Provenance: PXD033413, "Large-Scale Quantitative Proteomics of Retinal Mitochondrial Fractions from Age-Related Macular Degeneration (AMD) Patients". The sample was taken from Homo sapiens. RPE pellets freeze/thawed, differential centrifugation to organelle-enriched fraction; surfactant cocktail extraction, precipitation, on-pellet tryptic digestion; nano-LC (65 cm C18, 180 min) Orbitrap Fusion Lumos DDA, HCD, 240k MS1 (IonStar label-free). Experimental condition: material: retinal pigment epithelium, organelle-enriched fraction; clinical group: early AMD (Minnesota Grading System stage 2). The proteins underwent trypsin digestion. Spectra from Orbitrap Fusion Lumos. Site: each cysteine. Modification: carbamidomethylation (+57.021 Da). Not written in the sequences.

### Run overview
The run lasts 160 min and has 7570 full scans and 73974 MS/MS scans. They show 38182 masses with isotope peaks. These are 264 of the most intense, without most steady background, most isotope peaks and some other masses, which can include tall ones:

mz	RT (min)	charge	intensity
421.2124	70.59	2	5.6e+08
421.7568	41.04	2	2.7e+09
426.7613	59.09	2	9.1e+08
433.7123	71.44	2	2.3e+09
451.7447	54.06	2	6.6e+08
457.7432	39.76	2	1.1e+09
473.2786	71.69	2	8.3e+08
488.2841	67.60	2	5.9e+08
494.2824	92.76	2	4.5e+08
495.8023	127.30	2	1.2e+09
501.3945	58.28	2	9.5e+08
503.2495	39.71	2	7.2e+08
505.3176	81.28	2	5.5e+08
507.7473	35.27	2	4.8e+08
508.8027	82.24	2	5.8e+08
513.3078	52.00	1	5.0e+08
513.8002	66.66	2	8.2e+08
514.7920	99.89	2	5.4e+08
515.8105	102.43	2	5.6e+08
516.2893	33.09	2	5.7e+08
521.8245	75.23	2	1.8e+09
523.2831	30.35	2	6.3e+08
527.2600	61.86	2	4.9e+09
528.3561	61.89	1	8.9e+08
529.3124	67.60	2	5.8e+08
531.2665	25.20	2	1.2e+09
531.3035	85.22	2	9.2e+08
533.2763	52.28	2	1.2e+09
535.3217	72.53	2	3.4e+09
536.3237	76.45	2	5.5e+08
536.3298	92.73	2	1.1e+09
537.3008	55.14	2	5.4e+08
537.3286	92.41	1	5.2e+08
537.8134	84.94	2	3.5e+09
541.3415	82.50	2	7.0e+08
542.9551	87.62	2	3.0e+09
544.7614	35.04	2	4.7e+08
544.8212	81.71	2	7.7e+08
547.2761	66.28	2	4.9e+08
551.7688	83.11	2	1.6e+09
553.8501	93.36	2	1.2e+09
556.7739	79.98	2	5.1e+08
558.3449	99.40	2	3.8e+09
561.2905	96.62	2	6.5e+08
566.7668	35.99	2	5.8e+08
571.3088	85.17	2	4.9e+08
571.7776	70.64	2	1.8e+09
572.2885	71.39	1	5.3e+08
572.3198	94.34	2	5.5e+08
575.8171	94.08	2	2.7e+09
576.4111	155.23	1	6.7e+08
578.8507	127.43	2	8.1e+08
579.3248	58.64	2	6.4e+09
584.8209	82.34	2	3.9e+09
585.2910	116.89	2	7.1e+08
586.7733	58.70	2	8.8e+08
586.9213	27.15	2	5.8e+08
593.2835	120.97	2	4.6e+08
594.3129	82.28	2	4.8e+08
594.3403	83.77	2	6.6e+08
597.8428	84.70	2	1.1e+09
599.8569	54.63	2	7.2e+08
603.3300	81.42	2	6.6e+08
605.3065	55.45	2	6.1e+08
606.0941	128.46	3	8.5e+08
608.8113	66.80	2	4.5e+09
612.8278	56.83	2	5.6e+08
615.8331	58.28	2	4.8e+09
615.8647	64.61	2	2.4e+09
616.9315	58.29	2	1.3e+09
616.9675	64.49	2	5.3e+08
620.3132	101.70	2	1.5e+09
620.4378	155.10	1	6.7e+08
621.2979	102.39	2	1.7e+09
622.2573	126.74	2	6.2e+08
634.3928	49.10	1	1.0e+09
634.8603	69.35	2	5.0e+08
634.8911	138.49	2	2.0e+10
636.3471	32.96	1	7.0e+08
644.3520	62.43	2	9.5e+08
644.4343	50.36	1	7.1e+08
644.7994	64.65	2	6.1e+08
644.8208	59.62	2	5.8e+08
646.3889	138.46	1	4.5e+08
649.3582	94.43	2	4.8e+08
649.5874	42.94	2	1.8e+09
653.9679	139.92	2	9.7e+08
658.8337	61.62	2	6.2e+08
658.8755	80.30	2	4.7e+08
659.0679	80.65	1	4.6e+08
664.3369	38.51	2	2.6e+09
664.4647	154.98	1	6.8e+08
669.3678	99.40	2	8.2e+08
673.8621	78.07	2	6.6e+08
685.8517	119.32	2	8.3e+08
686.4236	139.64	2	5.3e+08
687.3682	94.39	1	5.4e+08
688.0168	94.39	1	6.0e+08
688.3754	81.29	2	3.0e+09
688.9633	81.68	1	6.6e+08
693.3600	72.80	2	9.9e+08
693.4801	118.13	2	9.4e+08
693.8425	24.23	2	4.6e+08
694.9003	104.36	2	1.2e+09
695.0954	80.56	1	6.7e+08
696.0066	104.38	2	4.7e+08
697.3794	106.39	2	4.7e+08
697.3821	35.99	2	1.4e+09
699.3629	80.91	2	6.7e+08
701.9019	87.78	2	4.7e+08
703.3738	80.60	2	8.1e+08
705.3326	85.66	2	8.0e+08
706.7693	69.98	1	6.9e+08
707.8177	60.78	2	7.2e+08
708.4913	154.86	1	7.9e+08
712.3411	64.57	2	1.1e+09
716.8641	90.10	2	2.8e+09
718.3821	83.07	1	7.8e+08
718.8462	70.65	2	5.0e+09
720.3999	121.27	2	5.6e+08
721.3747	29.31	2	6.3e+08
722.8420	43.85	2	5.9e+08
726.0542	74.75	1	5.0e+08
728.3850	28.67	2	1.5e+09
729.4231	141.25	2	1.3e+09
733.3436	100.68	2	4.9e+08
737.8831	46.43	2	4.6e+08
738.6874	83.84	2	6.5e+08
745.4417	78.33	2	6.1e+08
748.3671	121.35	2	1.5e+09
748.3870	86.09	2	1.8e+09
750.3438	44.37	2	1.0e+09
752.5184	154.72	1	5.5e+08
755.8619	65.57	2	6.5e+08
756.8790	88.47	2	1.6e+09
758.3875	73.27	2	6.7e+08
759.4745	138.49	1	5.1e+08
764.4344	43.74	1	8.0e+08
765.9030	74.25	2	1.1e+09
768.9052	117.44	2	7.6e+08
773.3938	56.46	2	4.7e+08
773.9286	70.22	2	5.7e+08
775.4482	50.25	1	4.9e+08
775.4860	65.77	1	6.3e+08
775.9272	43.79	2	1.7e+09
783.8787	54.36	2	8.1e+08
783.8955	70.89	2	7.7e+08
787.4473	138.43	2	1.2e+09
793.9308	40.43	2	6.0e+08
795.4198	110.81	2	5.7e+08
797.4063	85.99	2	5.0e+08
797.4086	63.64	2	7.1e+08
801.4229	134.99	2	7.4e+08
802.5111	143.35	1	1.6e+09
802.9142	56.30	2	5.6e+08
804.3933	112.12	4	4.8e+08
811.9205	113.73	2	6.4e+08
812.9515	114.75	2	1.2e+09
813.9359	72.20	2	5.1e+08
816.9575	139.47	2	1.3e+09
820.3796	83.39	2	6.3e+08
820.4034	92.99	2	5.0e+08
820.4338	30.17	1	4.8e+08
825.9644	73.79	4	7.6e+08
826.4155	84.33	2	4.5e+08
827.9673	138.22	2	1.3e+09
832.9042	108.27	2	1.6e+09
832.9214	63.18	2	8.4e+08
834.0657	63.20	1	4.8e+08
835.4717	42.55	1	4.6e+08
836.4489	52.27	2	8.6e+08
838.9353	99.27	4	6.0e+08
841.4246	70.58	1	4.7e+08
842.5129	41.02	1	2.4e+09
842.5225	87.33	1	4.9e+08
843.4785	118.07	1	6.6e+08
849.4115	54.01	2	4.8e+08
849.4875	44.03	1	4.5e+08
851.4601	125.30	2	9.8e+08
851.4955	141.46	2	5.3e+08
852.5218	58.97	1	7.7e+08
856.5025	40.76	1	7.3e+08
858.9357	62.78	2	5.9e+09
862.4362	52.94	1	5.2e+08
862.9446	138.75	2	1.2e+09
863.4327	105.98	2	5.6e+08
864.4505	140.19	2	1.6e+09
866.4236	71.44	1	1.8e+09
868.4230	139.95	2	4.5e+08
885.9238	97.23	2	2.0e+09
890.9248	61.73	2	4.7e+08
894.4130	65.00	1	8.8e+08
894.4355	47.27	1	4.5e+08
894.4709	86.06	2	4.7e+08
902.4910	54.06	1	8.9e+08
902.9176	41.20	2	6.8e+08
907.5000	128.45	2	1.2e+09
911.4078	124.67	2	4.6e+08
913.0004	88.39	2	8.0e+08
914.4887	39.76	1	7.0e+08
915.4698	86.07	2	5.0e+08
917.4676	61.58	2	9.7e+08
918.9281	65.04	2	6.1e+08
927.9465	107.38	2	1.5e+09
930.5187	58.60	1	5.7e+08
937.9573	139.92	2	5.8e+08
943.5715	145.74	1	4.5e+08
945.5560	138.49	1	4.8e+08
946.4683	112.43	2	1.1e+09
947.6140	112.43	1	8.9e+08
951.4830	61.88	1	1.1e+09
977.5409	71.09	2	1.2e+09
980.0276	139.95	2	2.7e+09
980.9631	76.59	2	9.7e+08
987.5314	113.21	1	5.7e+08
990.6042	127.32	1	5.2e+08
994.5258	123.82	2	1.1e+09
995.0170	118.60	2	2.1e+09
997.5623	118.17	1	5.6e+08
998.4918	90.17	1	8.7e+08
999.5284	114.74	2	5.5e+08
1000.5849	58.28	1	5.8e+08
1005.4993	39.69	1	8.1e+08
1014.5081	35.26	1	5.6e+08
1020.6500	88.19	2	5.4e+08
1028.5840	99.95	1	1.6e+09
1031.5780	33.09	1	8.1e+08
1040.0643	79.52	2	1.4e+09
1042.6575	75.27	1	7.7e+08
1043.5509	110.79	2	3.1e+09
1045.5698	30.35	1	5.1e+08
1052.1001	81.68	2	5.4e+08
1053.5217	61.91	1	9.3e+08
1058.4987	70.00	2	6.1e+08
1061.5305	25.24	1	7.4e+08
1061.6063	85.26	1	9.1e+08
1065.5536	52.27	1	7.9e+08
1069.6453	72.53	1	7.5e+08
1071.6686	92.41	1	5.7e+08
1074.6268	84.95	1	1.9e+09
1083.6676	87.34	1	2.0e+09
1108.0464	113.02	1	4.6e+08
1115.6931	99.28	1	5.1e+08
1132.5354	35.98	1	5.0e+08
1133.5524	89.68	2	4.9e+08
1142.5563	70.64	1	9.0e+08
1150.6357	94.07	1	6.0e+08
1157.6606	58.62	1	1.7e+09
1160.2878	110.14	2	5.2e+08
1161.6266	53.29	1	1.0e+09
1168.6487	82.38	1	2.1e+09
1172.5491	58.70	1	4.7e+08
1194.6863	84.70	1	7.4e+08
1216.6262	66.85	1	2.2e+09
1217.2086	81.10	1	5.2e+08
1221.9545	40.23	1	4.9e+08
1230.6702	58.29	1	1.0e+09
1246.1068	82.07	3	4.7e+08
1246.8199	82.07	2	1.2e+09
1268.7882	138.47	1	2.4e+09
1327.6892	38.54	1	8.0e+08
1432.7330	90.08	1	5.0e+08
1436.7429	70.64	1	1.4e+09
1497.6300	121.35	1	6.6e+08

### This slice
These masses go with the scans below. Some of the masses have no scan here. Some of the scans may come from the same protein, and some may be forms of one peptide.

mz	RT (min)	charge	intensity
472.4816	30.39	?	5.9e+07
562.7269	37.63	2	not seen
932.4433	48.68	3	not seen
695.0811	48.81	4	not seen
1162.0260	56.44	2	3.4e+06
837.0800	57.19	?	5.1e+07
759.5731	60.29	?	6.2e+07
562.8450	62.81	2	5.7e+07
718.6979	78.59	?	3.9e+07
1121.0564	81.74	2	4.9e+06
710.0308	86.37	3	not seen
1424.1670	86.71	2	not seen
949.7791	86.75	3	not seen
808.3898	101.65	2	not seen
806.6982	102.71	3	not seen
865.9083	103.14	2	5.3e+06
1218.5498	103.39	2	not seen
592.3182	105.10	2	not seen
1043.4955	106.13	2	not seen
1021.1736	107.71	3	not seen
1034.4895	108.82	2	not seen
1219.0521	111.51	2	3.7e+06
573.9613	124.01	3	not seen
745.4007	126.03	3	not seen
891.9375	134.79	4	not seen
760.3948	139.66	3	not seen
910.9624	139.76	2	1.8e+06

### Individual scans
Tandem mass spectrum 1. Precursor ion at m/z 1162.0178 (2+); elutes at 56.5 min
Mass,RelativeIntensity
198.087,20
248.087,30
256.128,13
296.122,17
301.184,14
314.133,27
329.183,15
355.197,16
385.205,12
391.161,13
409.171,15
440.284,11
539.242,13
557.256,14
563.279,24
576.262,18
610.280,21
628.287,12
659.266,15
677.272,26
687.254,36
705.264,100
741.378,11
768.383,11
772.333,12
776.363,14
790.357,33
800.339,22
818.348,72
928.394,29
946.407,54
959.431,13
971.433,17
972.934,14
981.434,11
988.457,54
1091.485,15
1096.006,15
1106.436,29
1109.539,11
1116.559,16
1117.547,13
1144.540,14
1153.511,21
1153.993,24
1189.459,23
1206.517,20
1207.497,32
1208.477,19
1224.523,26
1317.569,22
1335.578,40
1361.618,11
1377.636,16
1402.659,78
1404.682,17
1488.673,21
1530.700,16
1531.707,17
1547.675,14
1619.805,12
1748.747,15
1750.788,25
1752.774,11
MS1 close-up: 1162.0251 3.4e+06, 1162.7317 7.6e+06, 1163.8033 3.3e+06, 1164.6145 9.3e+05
Likeliest peptide: ESGYMHIQCTKPDTVGSALND - probable
From: Epoxide hydrolase 1 (EPHX1, P07099)
Identified fragments: 248.087: y2; 296.122: int(PDT-H2O); 314.133: int(PDT); 329.183: int(GSAL); 539.242: int(HIQC); 557.256: int(PDTVGS); 576.262: y6; 677.272: a6; 687.254: b6-H2O; 705.264: b6; 790.357: a7; 800.339: b7-H2O; 818.348: b7; 928.394: b8-H2O; 946.407: b8; 971.433: y10-NH3; 972.934: b18-H2O 2+; 988.457: y10; 1106.436: b9; 1116.559: y11; 1153.511: precursor-NH3 2+; 1317.569: b11-H2O; 1335.578: b11; 1377.636: y13; 1488.673: y14-NH3

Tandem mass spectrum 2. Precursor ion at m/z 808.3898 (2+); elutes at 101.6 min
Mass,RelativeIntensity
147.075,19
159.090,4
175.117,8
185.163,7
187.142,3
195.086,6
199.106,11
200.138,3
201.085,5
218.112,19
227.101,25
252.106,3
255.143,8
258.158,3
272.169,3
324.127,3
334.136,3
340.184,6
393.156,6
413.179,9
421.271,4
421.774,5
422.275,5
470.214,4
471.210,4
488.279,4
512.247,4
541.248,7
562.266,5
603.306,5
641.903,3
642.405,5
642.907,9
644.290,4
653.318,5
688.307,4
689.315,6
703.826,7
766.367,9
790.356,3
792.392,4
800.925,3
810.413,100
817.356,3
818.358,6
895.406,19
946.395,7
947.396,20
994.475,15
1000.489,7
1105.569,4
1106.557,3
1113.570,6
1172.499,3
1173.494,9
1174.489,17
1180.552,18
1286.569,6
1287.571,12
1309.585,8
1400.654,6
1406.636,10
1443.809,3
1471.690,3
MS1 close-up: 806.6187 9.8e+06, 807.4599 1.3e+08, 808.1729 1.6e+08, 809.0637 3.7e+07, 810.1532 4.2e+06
Likeliest peptide: GGHFAAFEEPELLAQ - probable
From: Epoxide hydrolase 1 (EPHX1, P07099)
Identified fragments: 147.075: y1; 201.085: y2-NH3; 218.112: y2; 252.106: b3; 470.214: b5; 541.248: b6; 688.307: b7; 817.356: b8; 946.395: b9; 1172.499: b11

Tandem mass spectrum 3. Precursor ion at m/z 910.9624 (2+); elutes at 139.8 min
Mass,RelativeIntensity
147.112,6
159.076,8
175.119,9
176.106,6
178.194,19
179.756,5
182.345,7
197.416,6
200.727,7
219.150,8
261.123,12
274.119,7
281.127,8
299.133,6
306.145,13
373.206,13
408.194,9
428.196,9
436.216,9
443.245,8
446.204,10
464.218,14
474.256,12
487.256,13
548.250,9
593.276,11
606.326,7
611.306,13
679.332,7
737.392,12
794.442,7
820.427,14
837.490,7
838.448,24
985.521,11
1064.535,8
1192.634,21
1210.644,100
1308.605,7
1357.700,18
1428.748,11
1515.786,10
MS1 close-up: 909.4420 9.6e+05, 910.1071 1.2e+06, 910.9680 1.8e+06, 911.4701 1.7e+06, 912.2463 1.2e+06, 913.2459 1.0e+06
Likeliest peptide: TGFSAFPFELLHTPEK - confident
From: Epoxide hydrolase 1 (EPHX1, P07099)
Identified fragments: 147.112: y1; 159.076: b2; 306.145: b3; 373.206: y3; 436.216: a5; 446.204: b5-H2O; 464.218: b5; 474.256: y4; 487.256: int(PFEL); 593.276: b6-H2O; 611.306: y5; 737.392: int(PFELLH); 837.490: y7; 1192.634: y10-H2O; 1210.644: y10; 1357.700: y11; 1428.748: y12; 1515.786: y13

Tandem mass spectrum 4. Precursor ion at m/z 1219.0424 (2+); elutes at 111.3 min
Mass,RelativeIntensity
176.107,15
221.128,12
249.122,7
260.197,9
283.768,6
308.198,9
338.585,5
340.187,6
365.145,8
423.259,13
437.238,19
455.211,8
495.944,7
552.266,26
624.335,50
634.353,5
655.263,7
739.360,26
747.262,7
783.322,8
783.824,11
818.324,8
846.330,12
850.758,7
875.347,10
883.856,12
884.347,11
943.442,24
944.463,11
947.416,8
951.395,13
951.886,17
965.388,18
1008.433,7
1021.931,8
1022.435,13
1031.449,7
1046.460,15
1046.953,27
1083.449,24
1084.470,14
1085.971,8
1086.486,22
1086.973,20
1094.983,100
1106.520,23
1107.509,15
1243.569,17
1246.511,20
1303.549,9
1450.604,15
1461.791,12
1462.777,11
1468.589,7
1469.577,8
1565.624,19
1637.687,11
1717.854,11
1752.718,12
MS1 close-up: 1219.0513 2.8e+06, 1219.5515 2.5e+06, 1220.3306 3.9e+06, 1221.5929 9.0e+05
Likeliest peptide: FTPPLEDSCFHYGFN[Deamidated]SNYLK - probable
From: Epoxide hydrolase 1 (EPHX1, P07099)
Identified fragments: 221.128: a2; 249.122: b2; 260.197: y2; 308.198: int(PPL); 340.187: int(PLE); 365.145: int(SNY); 423.259: y3; 437.238: int(PPLE); 455.211: int(PLED); 552.266: int(PPLED); 624.335: y5; 739.360: y6; 943.442: y8; 1046.460: y17 2+; 1046.953: y17 2+ M+1; 1085.971: y18-H2O 2+; 1086.486: y18-NH3 2+; 1094.983: y18 2+; 1106.520: y9; 1243.569: y10; 1637.687: y13; 1752.718: y14

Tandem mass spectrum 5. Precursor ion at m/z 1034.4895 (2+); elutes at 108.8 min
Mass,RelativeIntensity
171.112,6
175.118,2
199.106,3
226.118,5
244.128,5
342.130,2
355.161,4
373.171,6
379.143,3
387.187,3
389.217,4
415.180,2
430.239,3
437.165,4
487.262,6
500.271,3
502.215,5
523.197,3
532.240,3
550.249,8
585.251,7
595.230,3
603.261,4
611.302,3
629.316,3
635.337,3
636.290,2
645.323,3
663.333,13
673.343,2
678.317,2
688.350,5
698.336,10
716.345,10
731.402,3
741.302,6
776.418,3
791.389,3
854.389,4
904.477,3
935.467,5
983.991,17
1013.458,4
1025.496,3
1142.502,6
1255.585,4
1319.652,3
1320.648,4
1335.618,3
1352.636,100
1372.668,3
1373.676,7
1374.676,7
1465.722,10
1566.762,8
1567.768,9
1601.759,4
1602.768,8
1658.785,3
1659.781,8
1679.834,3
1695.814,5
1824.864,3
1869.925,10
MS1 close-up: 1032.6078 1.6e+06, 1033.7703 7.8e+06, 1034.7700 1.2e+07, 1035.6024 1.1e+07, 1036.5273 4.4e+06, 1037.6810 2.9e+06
Likeliest peptide: DKEETLPLED[Dehydrated]GWWGPGTR - likely
From: Epoxide hydrolase 1 (EPHX1, P07099), if the peptide is right
Identified fragments: 175.118: y1; 226.118: b2-H2O; 244.128: b2; 355.161: b3-H2O; 373.171: b3; 387.187: int(KEE); 430.239: y4; 487.262: y5; 502.215: b4; 585.251: b5-H2O; 603.261: b5; 673.343: y6; 688.350: a6; 716.345: b6; 1013.458: y9; 1142.502: y10; 1255.585: y11; 1335.618: y12-NH3; 1352.636: y12; 1465.722: y13; 1566.762: y14; 1567.768: y14 M+1; 1695.814: y15; 1824.864: y16

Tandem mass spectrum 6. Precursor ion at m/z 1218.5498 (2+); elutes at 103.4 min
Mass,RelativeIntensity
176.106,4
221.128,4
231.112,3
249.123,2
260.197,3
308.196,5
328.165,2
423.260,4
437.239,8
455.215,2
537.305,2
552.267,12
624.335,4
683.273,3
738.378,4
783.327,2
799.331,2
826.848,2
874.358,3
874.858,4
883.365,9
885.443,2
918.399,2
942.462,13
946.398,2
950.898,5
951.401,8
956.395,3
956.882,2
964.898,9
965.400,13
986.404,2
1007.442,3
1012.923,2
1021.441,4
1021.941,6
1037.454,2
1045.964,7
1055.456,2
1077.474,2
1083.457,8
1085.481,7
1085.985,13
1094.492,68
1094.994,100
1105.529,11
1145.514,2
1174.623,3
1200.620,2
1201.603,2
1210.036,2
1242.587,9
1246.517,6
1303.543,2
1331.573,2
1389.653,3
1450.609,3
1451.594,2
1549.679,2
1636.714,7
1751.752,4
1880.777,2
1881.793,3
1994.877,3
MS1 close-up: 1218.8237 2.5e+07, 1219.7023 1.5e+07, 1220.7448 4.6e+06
Compared with scan 4, this peptide measures about 0.99 Da lighter. The peaks in common include that scan's b2, y2, y3 and y5. Moved by the same mass: that scan's y6 to 738.378, y8 to 942.462, y9 to 1105.529, y10 to 1242.587, y13 to 1636.714.
Likeliest peptide: FTPPLEDSCFHYGFNSNYLK - confident
From: Epoxide hydrolase 1 (EPHX1, P07099)
Identified fragments: 221.128: a2; 231.112: b2-H2O; 249.123: b2; 260.197: y2; 308.196: int(PPL); 328.165: b3-H2O; 423.260: y3; 437.239: int(PPLE); 455.215: int(PLED); 537.305: y4; 552.267: int(PPLED); 624.335: y5; 738.378: y6; 885.443: y7; 942.462: y8; 1037.454: y17-NH3 2+; 1045.964: y17 2+; 1085.481: y18-H2O 2+; 1085.985: y18-NH3 2+; 1094.492: y18 2+; 1094.994: y18 2+ M+1; 1105.529: y9; 1145.514: b19 2+; 1210.036: precursor-NH3 2+; 1242.587: y10; 1331.573: b11; 1389.653: y11; 1549.679: y12; 1636.714: y13; 1751.752: y14; 1880.777: y15; 1881.793: b16-H2O

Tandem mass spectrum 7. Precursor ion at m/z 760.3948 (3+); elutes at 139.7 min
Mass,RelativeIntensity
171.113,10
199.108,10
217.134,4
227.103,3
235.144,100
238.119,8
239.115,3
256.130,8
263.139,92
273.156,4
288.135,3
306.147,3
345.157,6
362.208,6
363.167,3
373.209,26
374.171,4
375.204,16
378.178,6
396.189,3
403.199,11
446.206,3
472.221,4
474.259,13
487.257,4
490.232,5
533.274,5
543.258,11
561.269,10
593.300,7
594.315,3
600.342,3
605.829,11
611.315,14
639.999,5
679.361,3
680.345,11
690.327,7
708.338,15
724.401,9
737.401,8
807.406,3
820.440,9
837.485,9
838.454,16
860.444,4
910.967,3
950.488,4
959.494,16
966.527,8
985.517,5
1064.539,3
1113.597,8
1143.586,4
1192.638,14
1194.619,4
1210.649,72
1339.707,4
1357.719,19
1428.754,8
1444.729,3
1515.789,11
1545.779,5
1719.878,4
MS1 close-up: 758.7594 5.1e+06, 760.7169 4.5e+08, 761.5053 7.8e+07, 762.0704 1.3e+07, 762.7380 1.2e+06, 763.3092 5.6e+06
Compared with scan 3, the neutral mass is about 458.25 Da heavier. Recurring here: that scan's y3, y4, y5, y7, y10, y11, y12 and y13.
Likeliest peptide: VYVPTGFSAFPFELLHTPEK - confident
From: Epoxide hydrolase 1 (EPHX1, P07099)
Identified fragments: 171.113: int(PT-CO); 199.108: int(PT); 227.103: int(PE); 235.144: a2; 238.119: int(PTG-H2O); 239.115: int(HT); 256.130: int(PTG); 263.139: b2; 288.135: int(TGF-H2O); 306.147: int(TGF); 362.208: b3; 363.167: int(GFSA); 373.209: y3; 374.171: int(PFE); 403.199: int(PTGF); 474.259: y4; 487.257: int(PFEL); 490.232: int(PTGFS); 561.269: int(PTGFSA); 593.300: y5-H2O; 600.342: int(PFELL); 605.829: y10 2+; 611.315: y5; 639.999: y17 3+; 679.361: y11 2+; 724.401: y6; 737.401: int(PFELLH); 837.485: y7; 860.444: y15 2+; 910.967: y16 2+; 950.488: y17-H2O 2+; 959.494: y17 2+; 966.527: y8; 1113.597: y9; 1192.638: y10-H2O; 1210.649: y10; 1339.707: y11-H2O; 1357.719: y11; 1428.754: y12; 1515.789: y13; 1719.878: y15

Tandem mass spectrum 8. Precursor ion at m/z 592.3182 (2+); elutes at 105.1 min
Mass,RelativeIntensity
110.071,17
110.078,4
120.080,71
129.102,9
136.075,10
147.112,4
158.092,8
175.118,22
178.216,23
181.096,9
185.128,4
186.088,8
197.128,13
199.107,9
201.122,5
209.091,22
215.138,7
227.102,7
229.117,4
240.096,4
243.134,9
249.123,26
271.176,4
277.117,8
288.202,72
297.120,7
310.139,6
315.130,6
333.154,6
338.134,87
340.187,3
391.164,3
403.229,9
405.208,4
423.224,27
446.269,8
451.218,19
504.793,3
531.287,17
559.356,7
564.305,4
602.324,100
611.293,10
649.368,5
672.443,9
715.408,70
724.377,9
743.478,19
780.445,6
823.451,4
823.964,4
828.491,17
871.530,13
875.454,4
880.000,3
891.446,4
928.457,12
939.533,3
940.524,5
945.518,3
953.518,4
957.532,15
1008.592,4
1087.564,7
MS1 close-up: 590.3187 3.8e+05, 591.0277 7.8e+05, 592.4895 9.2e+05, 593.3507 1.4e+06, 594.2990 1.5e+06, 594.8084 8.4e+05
Likeliest peptide: EPELLAQDIR - confident
From: Epoxide hydrolase 1 (EPHX1, P07099)
Identified fragments: 158.092: y1-NH3; 175.118: y1; 185.128: int(LA); 199.107: a2; 201.122: int(DI-CO); 209.091: b2-H2O; 215.138: int(EL-CO); 227.102: b2; 229.117: int(DI); 243.134: int(EL); 271.176: y2-NH3; 288.202: y2; 315.130: int(AQD); 338.134: b3-H2O; 340.187: int(PEL); 403.229: y3; 451.218: b4-H2O; 531.287: y4; 564.305: b5-H2O; 602.324: y5; 715.408: y6; 828.491: y7; 957.532: y8

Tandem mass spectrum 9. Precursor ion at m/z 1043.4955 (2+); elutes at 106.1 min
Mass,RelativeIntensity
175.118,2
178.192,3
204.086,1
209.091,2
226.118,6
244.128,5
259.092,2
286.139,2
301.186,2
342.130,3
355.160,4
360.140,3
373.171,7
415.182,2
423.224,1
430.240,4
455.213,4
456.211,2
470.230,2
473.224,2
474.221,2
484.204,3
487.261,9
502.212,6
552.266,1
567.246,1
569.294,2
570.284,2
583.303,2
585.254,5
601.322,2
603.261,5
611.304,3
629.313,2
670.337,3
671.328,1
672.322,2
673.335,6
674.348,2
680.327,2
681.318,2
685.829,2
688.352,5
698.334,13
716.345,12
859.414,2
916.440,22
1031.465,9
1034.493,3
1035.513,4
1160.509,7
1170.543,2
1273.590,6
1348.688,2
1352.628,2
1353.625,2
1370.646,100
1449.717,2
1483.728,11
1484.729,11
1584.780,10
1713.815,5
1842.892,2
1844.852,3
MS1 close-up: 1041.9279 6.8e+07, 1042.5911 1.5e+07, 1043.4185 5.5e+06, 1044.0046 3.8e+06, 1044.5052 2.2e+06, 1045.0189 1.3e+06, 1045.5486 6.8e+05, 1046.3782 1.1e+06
Likeliest peptide: DKEETLPLEDGWWGPGTR - confident
From: Epoxide hydrolase 1 (EPHX1, P07099)
Identified fragments: 175.118: y1; 226.118: b2-H2O; 244.128: b2; 259.092: int(EE); 342.130: int(EET-H2O); 355.160: b3-H2O; 360.140: int(EET); 373.171: b3; 415.182: int(LEDG); 430.240: y4; 455.213: int(PLED); 470.230: y5-NH3; 473.224: int(EETL); 474.221: a4; 484.204: b4-H2O; 487.261: y5; 502.212: b4; 585.254: b5-H2O; 603.261: b5; 673.335: y6; 685.829: y12 2+; 688.352: a6; 698.334: b6-H2O; 716.345: b6; 859.414: y7; 916.440: y8; 1031.465: y9; 1034.493: precursor-H2O 2+; 1160.509: y10; 1170.543: b10; 1273.590: y11; 1352.628: y12-H2O; 1353.625: y12-NH3; 1370.646: y12; 1483.728: y13; 1484.729: y13 M+1; 1584.780: y14; 1713.815: y15

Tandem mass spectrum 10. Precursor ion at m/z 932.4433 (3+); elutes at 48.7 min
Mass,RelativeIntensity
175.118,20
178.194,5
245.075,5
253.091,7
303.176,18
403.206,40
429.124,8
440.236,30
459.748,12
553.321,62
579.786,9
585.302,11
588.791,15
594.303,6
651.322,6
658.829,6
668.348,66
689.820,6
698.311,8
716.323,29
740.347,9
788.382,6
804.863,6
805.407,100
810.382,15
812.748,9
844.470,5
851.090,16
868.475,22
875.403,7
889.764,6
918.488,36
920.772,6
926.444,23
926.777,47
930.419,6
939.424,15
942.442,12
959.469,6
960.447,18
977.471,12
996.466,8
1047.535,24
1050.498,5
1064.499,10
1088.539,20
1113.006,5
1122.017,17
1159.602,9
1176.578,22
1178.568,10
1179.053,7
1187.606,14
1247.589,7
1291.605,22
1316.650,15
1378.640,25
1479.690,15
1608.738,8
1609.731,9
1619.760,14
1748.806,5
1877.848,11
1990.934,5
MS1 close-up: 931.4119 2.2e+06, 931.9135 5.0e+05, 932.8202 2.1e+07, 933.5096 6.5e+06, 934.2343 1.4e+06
Likeliest peptide: EDDSIRPFKVETSDEEIHDLHQR - confident
From: Epoxide hydrolase 1 (EPHX1, P07099)
Identified fragments: 175.118: y1; 245.075: b2; 253.091: int(HD); 303.176: y2; 403.206: y6 2+; 429.124: b4-H2O; 440.236: y3; 459.748: y7 2+; 553.321: y4; 579.786: y9-H2O 2+; 585.302: b10-H2O 2+; 588.791: y9 2+; 594.303: b10 2+; 651.322: y5-NH3; 658.829: b11 2+; 668.348: y5; 689.820: y11 2+; 698.311: b6-H2O; 716.323: b6; 740.347: y12 2+; 788.382: y6-NH3; 804.863: y13 2+; 805.407: y6; 810.382: b14 2+; 812.748: y20 3+; 851.090: y21 3+; 918.488: y7; 926.444: precursor-H2O 3+; 926.777: precursor-NH3 3+; 930.419: b16-H2O 2+; 939.424: b16 2+; 942.442: b8-H2O; 960.447: b8; 1047.535: y8; 1064.499: b18 2+; 1088.539: b9; 1113.006: b19-H2O 2+; 1122.017: b19 2+; 1176.578: y9; 1187.606: b10; 1291.605: y10; 1316.650: b11; 1378.640: y11; 1479.690: y12; 1608.738: y13; 1609.731: y13 M+1; 1619.760: b14; 1748.806: b15; 1877.848: b16; 1990.934: b17

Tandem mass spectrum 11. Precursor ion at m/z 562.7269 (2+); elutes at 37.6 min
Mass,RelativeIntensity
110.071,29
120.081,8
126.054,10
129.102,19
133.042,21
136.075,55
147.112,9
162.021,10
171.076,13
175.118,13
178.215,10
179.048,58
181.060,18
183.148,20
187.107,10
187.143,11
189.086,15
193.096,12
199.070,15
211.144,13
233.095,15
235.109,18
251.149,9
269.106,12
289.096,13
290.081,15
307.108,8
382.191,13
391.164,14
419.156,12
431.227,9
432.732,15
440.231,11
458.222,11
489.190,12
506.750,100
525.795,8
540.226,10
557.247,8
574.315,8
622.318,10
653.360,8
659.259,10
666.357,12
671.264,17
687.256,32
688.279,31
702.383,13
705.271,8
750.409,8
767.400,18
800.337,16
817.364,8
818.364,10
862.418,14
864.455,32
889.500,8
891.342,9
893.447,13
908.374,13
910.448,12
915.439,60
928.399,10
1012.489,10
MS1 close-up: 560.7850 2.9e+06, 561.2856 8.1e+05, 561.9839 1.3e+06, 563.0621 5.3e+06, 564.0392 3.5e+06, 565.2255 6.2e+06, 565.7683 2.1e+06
Against scan 1, this peptide measures about 1198.58 Da lighter. Shared peaks include scan 1's b6 and b7. Shifted by that mass: that scan's y13 to 179.048 (y1 here).
Likeliest peptide: ESGYMHIQC - confident
From: Epoxide hydrolase 1 (EPHX1, P07099)
Identified fragments: 110.071: immonium H; 133.042: immonium C(cam); 136.075: immonium Y; 179.048: y1; 189.086: a2; 199.070: b2-H2O; 289.096: y2-H2O; 290.081: y2-NH3; 307.108: y2; 382.191: int(MHI); 419.156: b4-H2O; 489.190: int(GYMH); 540.226: y4-NH3; 557.247: y4; 671.264: y5-NH3; 687.256: b6-H2O; 688.279: y5; 705.271: b6; 800.337: b7-H2O; 818.364: b7; 891.342: y7-NH3; 908.374: y7; 928.399: b8-H2O

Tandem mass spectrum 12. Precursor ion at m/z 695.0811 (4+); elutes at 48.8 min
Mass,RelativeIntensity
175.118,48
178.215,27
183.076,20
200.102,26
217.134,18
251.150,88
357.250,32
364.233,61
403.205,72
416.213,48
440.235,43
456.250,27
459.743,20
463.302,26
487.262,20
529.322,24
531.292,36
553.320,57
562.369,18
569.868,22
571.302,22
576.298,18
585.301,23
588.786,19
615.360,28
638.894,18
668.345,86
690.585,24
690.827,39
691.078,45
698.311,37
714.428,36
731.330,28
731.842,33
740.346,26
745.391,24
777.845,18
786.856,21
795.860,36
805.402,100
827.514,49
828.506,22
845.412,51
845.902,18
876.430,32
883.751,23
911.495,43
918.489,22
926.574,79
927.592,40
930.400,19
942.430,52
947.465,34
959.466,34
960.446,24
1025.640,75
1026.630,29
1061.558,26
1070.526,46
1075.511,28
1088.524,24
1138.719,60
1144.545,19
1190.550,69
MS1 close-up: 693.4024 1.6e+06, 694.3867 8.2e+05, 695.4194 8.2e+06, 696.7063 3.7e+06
Likeliest peptide: EDDSIRPFKVETSD[Dehydrated]EEIHDLHQR - possible; or EDDSIRPFKVET[Dehydrated]SDEEIHDLHQR - unlikely; or EDDSIRPFKVETS[Dehydrated]DEEIHDLHQR - unlikely; or EDDSIRPFKVE[Dehydrated]TSDEEIHDLHQR - unlikely
The site of the modification is ambiguous.
From: Epoxide hydrolase 1 (EPHX1, P07099), if the peptide is right
Identified fragments, assuming the first: 175.118: y1; 403.205: y6 2+; 440.235: y3; 459.743: y7 2+; 529.322: int(RPFK); 553.320: y4; 585.301: b10-H2O 2+; 588.786: y9 2+; 668.345: y5; 690.585: precursor-H2O 4+; 690.827: precursor-NH3 4+; 691.078: precursor-NH3 4+ M+1; 698.311: b6-H2O; 731.330: y12 2+; 786.856: y13-H2O 2+; 795.860: y13 2+; 805.402: y6; 918.489: y7; 930.400: b16 2+; 942.430: b8-H2O; 960.446: b8; 1070.526: b9-H2O; 1088.524: b9

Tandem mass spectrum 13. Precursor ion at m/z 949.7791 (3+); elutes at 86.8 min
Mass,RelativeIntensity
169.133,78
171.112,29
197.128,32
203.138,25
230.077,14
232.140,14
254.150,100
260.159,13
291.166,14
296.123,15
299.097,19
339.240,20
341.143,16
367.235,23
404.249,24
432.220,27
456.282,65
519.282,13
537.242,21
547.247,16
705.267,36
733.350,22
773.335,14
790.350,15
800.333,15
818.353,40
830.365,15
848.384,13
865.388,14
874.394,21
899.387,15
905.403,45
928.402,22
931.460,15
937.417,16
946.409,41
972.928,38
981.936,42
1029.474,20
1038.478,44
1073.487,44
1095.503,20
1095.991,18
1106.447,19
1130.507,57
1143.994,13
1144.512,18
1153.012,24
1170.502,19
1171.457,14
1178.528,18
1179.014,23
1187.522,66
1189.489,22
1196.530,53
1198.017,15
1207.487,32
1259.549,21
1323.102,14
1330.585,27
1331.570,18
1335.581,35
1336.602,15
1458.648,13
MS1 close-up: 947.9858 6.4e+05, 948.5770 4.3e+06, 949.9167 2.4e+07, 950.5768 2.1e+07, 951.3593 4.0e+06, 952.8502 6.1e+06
Against scan 1, the neutral mass is about 524.29 Da heavier. Recurring here: that scan's b6, b7, b8, b9 and b11.
Likeliest peptide: ESGYMHIQCTKPDTVGSALNDSPVGLA - confident
From: Epoxide hydrolase 1 (EPHX1, P07099)
Identified fragments: 169.133: int(PV-CO); 171.112: int(GL); 197.128: int(PV); 203.138: y2; 230.077: int(ND); 254.150: int(PVG); 260.159: y3; 367.235: int(PVGL); 456.282: y5; 705.267: b6; 790.350: a7; 800.333: b7-H2O; 818.353: b7; 865.388: b15-H2O 2+; 874.394: b15 2+; 928.402: b8-H2O; 937.417: b17-H2O 2+; 946.409: b8; 972.928: b18-H2O 2+; 981.936: b18 2+; 1029.474: b19-H2O 2+; 1038.478: b19 2+; 1095.503: b20 2+; 1106.447: b9; 1144.512: b21-NH3 2+; 1153.012: b21 2+; 1187.522: b22-H2O 2+; 1196.530: b22 2+; 1207.487: b10; 1323.102: b25 2+; 1335.581: b11

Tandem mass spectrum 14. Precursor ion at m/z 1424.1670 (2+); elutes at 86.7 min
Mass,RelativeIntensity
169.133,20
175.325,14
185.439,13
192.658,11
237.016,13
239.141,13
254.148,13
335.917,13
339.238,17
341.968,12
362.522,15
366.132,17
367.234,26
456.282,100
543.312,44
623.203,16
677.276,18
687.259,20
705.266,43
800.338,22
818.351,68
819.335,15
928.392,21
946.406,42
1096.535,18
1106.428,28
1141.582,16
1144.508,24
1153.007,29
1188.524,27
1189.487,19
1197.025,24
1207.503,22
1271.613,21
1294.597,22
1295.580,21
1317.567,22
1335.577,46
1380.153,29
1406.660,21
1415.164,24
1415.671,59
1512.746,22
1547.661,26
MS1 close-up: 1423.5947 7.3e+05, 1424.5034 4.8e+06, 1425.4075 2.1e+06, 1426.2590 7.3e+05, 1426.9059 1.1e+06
The same neutral mass as scan 13, at another charge and at about the same time. Shared peaks include that scan's b6, b7, b8, b9, b10, b11, b21 2+ and y5.
Likeliest peptide: ESGYMHIQCTKPDTVGSALNDSPVGLA - probable
From: Epoxide hydrolase 1 (EPHX1, P07099)
Identified fragments: 254.148: int(PVG); 367.234: int(PVGL); 456.282: y5; 543.312: y6; 687.259: b6-H2O; 705.266: b6; 800.338: b7-H2O; 818.351: b7; 928.392: b8-H2O; 946.406: b8; 1106.428: b9; 1144.508: b21-NH3 2+; 1153.007: b21 2+; 1189.487: b10-H2O; 1207.503: b10; 1294.597: b24 2+; 1317.567: b11-H2O; 1335.577: b11; 1415.164: precursor-H2O 2+; 1415.671: precursor-NH3 2+; 1512.746: y16; 1547.661: b13

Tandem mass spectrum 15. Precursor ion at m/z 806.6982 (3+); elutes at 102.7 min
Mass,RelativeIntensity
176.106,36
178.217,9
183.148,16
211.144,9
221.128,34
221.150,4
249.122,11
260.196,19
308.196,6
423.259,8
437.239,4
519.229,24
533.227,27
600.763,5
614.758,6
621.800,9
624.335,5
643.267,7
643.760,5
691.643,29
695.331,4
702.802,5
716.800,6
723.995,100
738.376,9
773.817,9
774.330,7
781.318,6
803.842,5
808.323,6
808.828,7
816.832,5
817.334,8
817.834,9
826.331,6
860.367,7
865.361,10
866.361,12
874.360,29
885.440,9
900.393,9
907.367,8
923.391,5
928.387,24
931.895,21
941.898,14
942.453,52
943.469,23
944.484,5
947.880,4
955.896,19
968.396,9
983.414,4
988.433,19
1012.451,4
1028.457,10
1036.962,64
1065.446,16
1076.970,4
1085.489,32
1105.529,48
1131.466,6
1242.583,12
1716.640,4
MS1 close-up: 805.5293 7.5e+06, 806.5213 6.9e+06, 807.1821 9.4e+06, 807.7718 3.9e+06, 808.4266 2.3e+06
Against scan 6, the neutral mass is about 18.01 Da lighter. Recurring here: that scan's b2, y2, y3, y5, y6, y7, y9 and y10. Shifted by that mass, divided by the ion's charge: scan 6's y17 2+ to 1036.962, y18 2+ to 1085.489.
Likeliest peptide: FTPPLED[Dehydrated]SCFHYGFNSNYLK - possible; or FTPPLEDS[Dehydrated]CFHYGFNSNYLK - unlikely; or FTPPLE[Dehydrated]DSCFHYGFNSNYLK - unlikely
The site of the modification is ambiguous.
From: Epoxide hydrolase 1 (EPHX1, P07099)
Identified fragments, assuming the first: 221.128: a2; 249.122: b2; 260.196: y2; 308.196: int(PPL); 423.259: y3; 437.239: int(PPLE); 621.800: y10 2+; 624.335: y5; 691.643: y17 3+; 695.331: y11 2+; 723.995: y18 3+; 738.376: y6; 885.440: y7; 931.895: y15 2+; 988.433: y16 2+; 1028.457: y17-NH3 2+; 1036.962: y17 2+; 1076.970: y18-NH3 2+; 1085.489: y18 2+; 1105.529: y9; 1242.583: y10

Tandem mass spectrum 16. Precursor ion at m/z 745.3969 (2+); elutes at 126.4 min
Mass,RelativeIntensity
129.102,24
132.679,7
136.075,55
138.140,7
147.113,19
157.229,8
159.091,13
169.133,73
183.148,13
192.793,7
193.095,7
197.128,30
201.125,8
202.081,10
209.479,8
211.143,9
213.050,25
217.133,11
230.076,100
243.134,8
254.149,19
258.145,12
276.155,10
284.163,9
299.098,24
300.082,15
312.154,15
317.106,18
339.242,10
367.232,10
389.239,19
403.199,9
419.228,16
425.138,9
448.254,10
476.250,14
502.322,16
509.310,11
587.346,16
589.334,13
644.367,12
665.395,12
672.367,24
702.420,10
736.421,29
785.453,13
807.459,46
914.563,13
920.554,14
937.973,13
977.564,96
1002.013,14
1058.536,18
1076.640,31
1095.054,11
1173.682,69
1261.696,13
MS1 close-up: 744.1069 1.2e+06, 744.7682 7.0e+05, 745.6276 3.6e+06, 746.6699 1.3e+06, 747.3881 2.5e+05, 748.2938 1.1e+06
Likeliest peptide: NDSPVGLAAYILEK - confident
From: Epoxide hydrolase 1 (EPHX1, P07099)
Identified fragments: 129.102: y1-H2O; 136.075: immonium Y; 147.113: y1; 169.133: int(PV-CO); 197.128: int(PV); 202.081: a2; 213.050: b2-NH3; 230.076: b2; 243.134: int(LE); 254.149: int(PVG); 258.145: y2-H2O; 276.155: y2; 299.098: b3-H2O; 300.082: b3-NH3; 317.106: b3; 367.232: int(PVGL); 389.239: y3; 419.228: int(LAAY); 502.322: y4; 509.310: int(PVGLAA); 587.346: y11 2+; 736.421: y6; 807.459: y7; 977.564: y9; 1076.640: y10; 1173.682: y11

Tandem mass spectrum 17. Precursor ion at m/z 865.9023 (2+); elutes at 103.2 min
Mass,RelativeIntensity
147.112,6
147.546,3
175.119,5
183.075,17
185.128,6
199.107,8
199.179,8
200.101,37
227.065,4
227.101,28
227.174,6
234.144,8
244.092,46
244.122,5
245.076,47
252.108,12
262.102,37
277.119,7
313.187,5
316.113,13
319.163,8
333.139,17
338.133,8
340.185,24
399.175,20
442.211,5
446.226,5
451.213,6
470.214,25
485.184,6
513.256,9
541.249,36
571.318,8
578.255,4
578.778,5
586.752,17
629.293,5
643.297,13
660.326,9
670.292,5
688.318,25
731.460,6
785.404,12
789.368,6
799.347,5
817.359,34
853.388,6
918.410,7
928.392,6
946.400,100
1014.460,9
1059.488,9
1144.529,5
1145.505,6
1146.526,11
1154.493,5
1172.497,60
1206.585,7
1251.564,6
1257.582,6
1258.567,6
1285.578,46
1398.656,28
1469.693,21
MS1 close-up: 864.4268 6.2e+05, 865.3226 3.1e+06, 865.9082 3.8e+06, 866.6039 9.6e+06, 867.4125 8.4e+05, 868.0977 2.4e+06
Relative to scan 2, the neutral mass is about 115.02 Da heavier. Recurring here: that scan's b3, b5, b6, b7, b8, b9 and b11. Moved by the same mass: that scan's y1 to 262.102 (y2 here), y2 to 333.139 (y3 here).
Likeliest peptide: GGHFAAFEEPELLAQD - confident
From: Epoxide hydrolase 1 (EPHX1, P07099)
Identified fragments: 185.128: int(LA); 199.107: int(EP-CO); 199.179: int(LL-CO); 200.101: int(AQ); 227.101: int(EP); 227.174: int(LL); 244.092: y2-H2O; 245.076: y2-NH3; 252.108: b3; 262.102: y2; 277.119: int(FE); 313.187: int(LAQ); 316.113: y3-NH3; 333.139: y3; 340.185: int(PEL); 399.175: b4; 446.226: y4; 470.214: b5; 485.184: int(EEPE); 513.256: a6; 541.249: b6; 586.752: b11 2+; 643.297: b12 2+; 660.326: a7; 688.318: b7; 785.404: y7; 789.368: a8; 799.347: b8-H2O; 817.359: b8; 918.410: a9; 928.392: b9-H2O; 946.400: b9; 1154.493: b11-H2O; 1172.497: b11; 1257.582: a12; 1285.578: b12; 1398.656: b13; 1469.693: b14

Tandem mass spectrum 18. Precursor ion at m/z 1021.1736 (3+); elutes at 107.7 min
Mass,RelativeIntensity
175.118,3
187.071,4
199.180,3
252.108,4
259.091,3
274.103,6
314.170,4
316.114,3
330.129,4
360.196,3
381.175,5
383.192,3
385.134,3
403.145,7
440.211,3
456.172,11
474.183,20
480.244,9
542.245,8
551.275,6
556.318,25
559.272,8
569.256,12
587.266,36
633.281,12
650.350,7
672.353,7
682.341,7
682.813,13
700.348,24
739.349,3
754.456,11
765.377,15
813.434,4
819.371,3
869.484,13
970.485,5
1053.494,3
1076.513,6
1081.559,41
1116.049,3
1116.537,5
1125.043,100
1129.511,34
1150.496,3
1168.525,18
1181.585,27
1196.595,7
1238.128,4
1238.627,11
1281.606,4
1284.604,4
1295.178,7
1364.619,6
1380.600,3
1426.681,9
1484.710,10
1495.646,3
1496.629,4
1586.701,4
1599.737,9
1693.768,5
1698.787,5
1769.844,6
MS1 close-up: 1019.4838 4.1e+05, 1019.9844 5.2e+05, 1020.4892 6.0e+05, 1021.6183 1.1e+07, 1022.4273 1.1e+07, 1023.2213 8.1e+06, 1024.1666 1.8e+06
Likeliest peptide: SGEEALIIPPDAVAVDCKDPDDVVPVGQR - confident
From: Integral membrane protein 2B (ITM2B, Q9Y287)
Identified fragments: 175.118: y1; 187.071: int(GE); 259.091: int(EE); 274.103: b3; 314.170: int(EAL); 316.114: int(GEE); 330.129: int(EEA); 360.196: y3; 381.175: int(PPDA); 383.192: int(PDAV); 385.134: b4-H2O; 403.145: b4; 456.172: b5-H2O; 474.183: b5; 480.244: int(PPDAV); 556.318: y5; 559.272: a6; 569.256: b6-H2O; 587.266: b6; 672.353: a7; 682.341: b7-H2O; 700.348: b7; 754.456: y7; 813.434: b8; 869.484: y8; 970.485: y18 2+; 1076.513: y20 2+; 1081.559: y10; 1116.537: y21-NH3 2+; 1125.043: y21 2+; 1181.585: y22 2+; 1196.595: y11; 1238.128: y23 2+; 1238.627: y23 2+ M+1; 1484.710: y13; 1599.737: y14; 1769.844: y16

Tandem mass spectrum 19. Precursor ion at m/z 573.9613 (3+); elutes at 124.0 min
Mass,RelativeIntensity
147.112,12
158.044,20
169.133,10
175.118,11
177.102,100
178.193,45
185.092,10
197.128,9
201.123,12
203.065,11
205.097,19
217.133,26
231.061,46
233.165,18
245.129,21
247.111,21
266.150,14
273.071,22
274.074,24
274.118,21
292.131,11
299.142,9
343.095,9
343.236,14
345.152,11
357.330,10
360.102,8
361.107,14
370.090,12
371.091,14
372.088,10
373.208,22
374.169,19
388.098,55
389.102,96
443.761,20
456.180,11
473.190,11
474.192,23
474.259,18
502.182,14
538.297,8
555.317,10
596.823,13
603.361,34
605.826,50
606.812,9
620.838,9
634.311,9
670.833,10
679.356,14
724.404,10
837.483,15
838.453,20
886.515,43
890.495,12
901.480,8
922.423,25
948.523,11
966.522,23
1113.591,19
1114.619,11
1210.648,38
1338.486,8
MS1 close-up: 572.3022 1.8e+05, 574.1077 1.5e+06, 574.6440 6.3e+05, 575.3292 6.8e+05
Against scan 3, this peptide measures about 101.05 Da lighter. Shared peaks include that scan's y1, y3, y4, y7 and y10. Shifted by that mass: that scan's b3 to 205.097 (b2 here).
Likeliest peptide: GFSAFPFELLHTPEK - confident
From: Epoxide hydrolase 1 (EPHX1, P07099)
Identified fragments: 147.112: y1; 177.102: a2; 205.097: b2; 274.118: b3-H2O; 292.131: b3; 345.152: b4-H2O; 373.208: y3; 374.169: int(PFE); 474.259: y4; 596.823: y10-H2O 2+; 605.826: y10 2+; 679.356: y11 2+; 724.404: y6; 837.483: y7; 948.523: y8-H2O; 966.522: y8; 1113.591: y9; 1210.648: y10

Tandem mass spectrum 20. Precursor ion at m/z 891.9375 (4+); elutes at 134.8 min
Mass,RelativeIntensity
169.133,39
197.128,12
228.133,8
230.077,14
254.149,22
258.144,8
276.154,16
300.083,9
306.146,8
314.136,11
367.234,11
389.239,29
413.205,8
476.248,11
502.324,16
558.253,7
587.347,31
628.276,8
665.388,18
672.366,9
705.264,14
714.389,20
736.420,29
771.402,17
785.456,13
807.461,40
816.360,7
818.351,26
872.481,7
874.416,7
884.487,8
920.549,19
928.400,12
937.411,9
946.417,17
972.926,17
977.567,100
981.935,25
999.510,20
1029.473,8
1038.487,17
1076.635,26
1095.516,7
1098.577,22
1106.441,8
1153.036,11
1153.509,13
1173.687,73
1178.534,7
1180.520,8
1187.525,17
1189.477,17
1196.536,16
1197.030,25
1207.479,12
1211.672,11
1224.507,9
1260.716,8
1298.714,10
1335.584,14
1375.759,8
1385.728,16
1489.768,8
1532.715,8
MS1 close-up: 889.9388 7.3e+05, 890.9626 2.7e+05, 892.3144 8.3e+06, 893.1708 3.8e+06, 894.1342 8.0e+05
Against scan 14, the neutral mass is about 717.40 Da heavier. Recurring here: that scan's b6, b7, b8, b9, b10 and b11. Moved by the same mass: scan 14's y5 to 1173.687 (y11 here), y6 to 1260.716 (y12 here).
Likeliest peptide: ESGYMHIQCTKPDTVGSALNDSPVGLAAYILEK - confident
From: Epoxide hydrolase 1 (EPHX1, P07099)
Identified fragments: 169.133: int(PV-CO); 197.128: int(PV); 228.133: int(LN); 230.077: int(ND); 254.149: int(PVG); 258.144: y2-H2O; 276.154: y2; 306.146: int(AAY); 314.136: int(PDT); 367.234: int(PVGL); 389.239: y3; 413.205: int(PDTV); 502.324: y4; 587.347: y11 2+; 665.388: y5; 705.264: b6; 736.420: y6; 807.461: y7; 816.360: b14-NH3 2+; 818.351: b7; 920.549: y8; 928.400: b8-H2O; 937.411: b17-H2O 2+; 946.417: b8; 972.926: b18-H2O 2+; 977.567: y9; 981.935: b18 2+; 1029.473: b19-H2O 2+; 1038.487: b19 2+; 1076.635: y10; 1095.516: b20 2+; 1106.441: b9; 1153.036: b21 2+; 1173.687: y11; 1187.525: b22-H2O 2+; 1189.477: b10-H2O; 1196.536: b22 2+; 1197.030: b22 2+ M+1; 1207.479: b10; 1260.716: y12; 1335.584: b11; 1375.759: y13; 1489.768: y14

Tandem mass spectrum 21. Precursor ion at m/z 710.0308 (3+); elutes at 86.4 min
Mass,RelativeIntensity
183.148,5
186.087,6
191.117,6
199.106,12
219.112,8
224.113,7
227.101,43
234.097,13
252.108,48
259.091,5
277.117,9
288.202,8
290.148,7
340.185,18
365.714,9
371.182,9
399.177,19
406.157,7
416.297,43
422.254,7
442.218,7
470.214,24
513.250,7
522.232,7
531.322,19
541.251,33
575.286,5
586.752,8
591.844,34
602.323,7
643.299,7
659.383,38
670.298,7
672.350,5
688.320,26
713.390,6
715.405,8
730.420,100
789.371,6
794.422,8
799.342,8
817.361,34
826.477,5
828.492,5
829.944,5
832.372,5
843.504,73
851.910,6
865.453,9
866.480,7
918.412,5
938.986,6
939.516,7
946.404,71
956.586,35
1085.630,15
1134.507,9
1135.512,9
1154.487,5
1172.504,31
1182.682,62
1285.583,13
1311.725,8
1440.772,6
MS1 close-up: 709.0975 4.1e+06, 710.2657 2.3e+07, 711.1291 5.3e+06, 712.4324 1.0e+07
Relative to scan 17, the neutral mass is about 397.28 Da heavier. The peaks in common include scan 17's b6, b7, b8, b9, b11, b11 2+, b12 and b12 2+. Moved by the same mass: scan 17's y2 to 659.383 (y5 here), y3 to 730.420 (y6 here), y4 to 843.504 (y7 here), y7 to 1182.682 (y10 here).
Likeliest peptide: GGHFAAFEEPELLAQDIRK - confident
From: Epoxide hydrolase 1 (EPHX1, P07099)
Identified fragments: 191.117: int(FA-CO); 199.106: int(EP-CO); 219.112: int(FA); 224.113: a3; 227.101: int(EP); 234.097: b3-H2O; 252.108: b3; 259.091: int(EE); 277.117: int(FE); 290.148: int(FAA); 340.185: int(PEL); 365.714: y6 2+; 371.182: a4; 399.177: b4; 406.157: int(FEE); 416.297: y3; 422.254: y7 2+; 442.218: a5; 470.214: b5; 522.232: b10 2+; 531.322: y4; 541.251: b6; 586.752: b11 2+; 591.844: y10 2+; 643.299: b12 2+; 659.383: y5; 688.320: b7; 713.390: y6-NH3; 730.420: y6; 789.371: a8; 794.422: y13 2+; 817.361: b8; 826.477: y7-NH3; 829.944: y14 2+; 843.504: y7; 865.453: y15 2+; 918.412: a9; 938.986: y16 2+; 946.404: b9; 956.586: y8; 1085.630: y9; 1154.487: b11-H2O; 1172.504: b11; 1182.682: y10; 1285.583: b12; 1311.725: y11; 1440.772: y12

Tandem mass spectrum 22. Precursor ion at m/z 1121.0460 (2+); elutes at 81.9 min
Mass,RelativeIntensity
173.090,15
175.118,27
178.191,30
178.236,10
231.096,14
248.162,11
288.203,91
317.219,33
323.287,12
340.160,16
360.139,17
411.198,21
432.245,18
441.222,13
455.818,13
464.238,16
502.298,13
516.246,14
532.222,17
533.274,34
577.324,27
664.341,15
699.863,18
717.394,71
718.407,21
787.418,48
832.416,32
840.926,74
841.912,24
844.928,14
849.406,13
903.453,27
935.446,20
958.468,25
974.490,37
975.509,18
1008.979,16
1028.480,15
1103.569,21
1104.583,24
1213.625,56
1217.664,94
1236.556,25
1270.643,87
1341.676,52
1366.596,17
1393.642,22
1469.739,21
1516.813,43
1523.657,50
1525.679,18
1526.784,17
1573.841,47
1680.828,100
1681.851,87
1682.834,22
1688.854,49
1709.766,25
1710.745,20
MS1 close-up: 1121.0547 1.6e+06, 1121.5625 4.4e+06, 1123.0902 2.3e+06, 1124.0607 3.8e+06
Likeliest peptide: FGLGGEPGGGAAGPAAAADGGTVDLR - confident
From: Golgi-resident adenosine 3',5'-bisphosphate 3'-phosphatase (BPNT2, Q9NX62)
Identified fragments: 175.118: y1; 288.203: y2; 340.160: int(PGGGA); 411.198: int(PGGGAA); 502.298: y4; 717.394: y7; 832.416: y8; 840.926: y20 2+; 903.453: y9; 974.490: y10; 1028.480: b13; 1213.625: y13; 1270.643: y14; 1341.676: y15; 1469.739: y17; 1680.828: y20

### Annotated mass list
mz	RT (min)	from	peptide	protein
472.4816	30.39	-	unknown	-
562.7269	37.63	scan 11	ESGYMHIQC	EPHX1
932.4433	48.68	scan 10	EDDSIRPFKVETSDEEIHDLHQR	EPHX1
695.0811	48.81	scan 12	EDDSIRPFKVETSD[Dehydrated]EEIHDLHQR (only a guess)	EPHX1, if the peptide is right
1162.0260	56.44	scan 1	ESGYMHIQCTKPDTVGSALND	EPHX1
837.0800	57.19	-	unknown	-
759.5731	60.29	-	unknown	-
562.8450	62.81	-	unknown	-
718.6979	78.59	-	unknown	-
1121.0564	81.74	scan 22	FGLGGEPGGGAAGPAAAADGGTVDLR	BPNT2
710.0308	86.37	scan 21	GGHFAAFEEPELLAQDIRK	EPHX1
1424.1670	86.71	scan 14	ESGYMHIQCTKPDTVGSALNDSPVGLA	EPHX1
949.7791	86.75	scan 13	ESGYMHIQCTKPDTVGSALNDSPVGLA	EPHX1
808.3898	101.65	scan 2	GGHFAAFEEPELLAQ	EPHX1
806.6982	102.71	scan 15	FTPPLED[Dehydrated]SCFHYGFNSNYLK (site uncertain)	EPHX1
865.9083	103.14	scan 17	GGHFAAFEEPELLAQD	EPHX1
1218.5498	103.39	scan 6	FTPPLEDSCFHYGFNSNYLK	EPHX1
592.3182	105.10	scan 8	EPELLAQDIR	EPHX1
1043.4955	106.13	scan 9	DKEETLPLEDGWWGPGTR	EPHX1
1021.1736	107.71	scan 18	SGEEALIIPPDAVAVDCKDPDDVVPVGQR	ITM2B
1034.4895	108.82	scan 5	DKEETLPLED[Dehydrated]GWWGPGTR (uncertain)	EPHX1, if the peptide is right
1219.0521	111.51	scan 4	FTPPLEDSCFHYGFN[Deamidated]SNYLK	EPHX1
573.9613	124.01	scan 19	GFSAFPFELLHTPEK	EPHX1
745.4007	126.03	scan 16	NDSPVGLAAYILEK	EPHX1
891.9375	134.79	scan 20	ESGYMHIQCTKPDTVGSALNDSPVGLAAYILEK	EPHX1
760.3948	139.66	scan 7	VYVPTGFSAFPFELLHTPEK	EPHX1
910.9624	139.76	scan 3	TGFSAFPFELLHTPEK	EPHX1

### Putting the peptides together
- Scans 1, 2, 3, 4, 6, 7, 8, 9, 10, 11, 13, 14, 15, 16, 17, 19, 20 and 21: 15 peptides of Epoxide hydrolase 1 (EPHX1, P07099). These scans cover residues 22-39, 44-66, 72-91, 296-328, 392-411 and 429-447 of its 455 residues. Scans 5 and 12 may belong here too.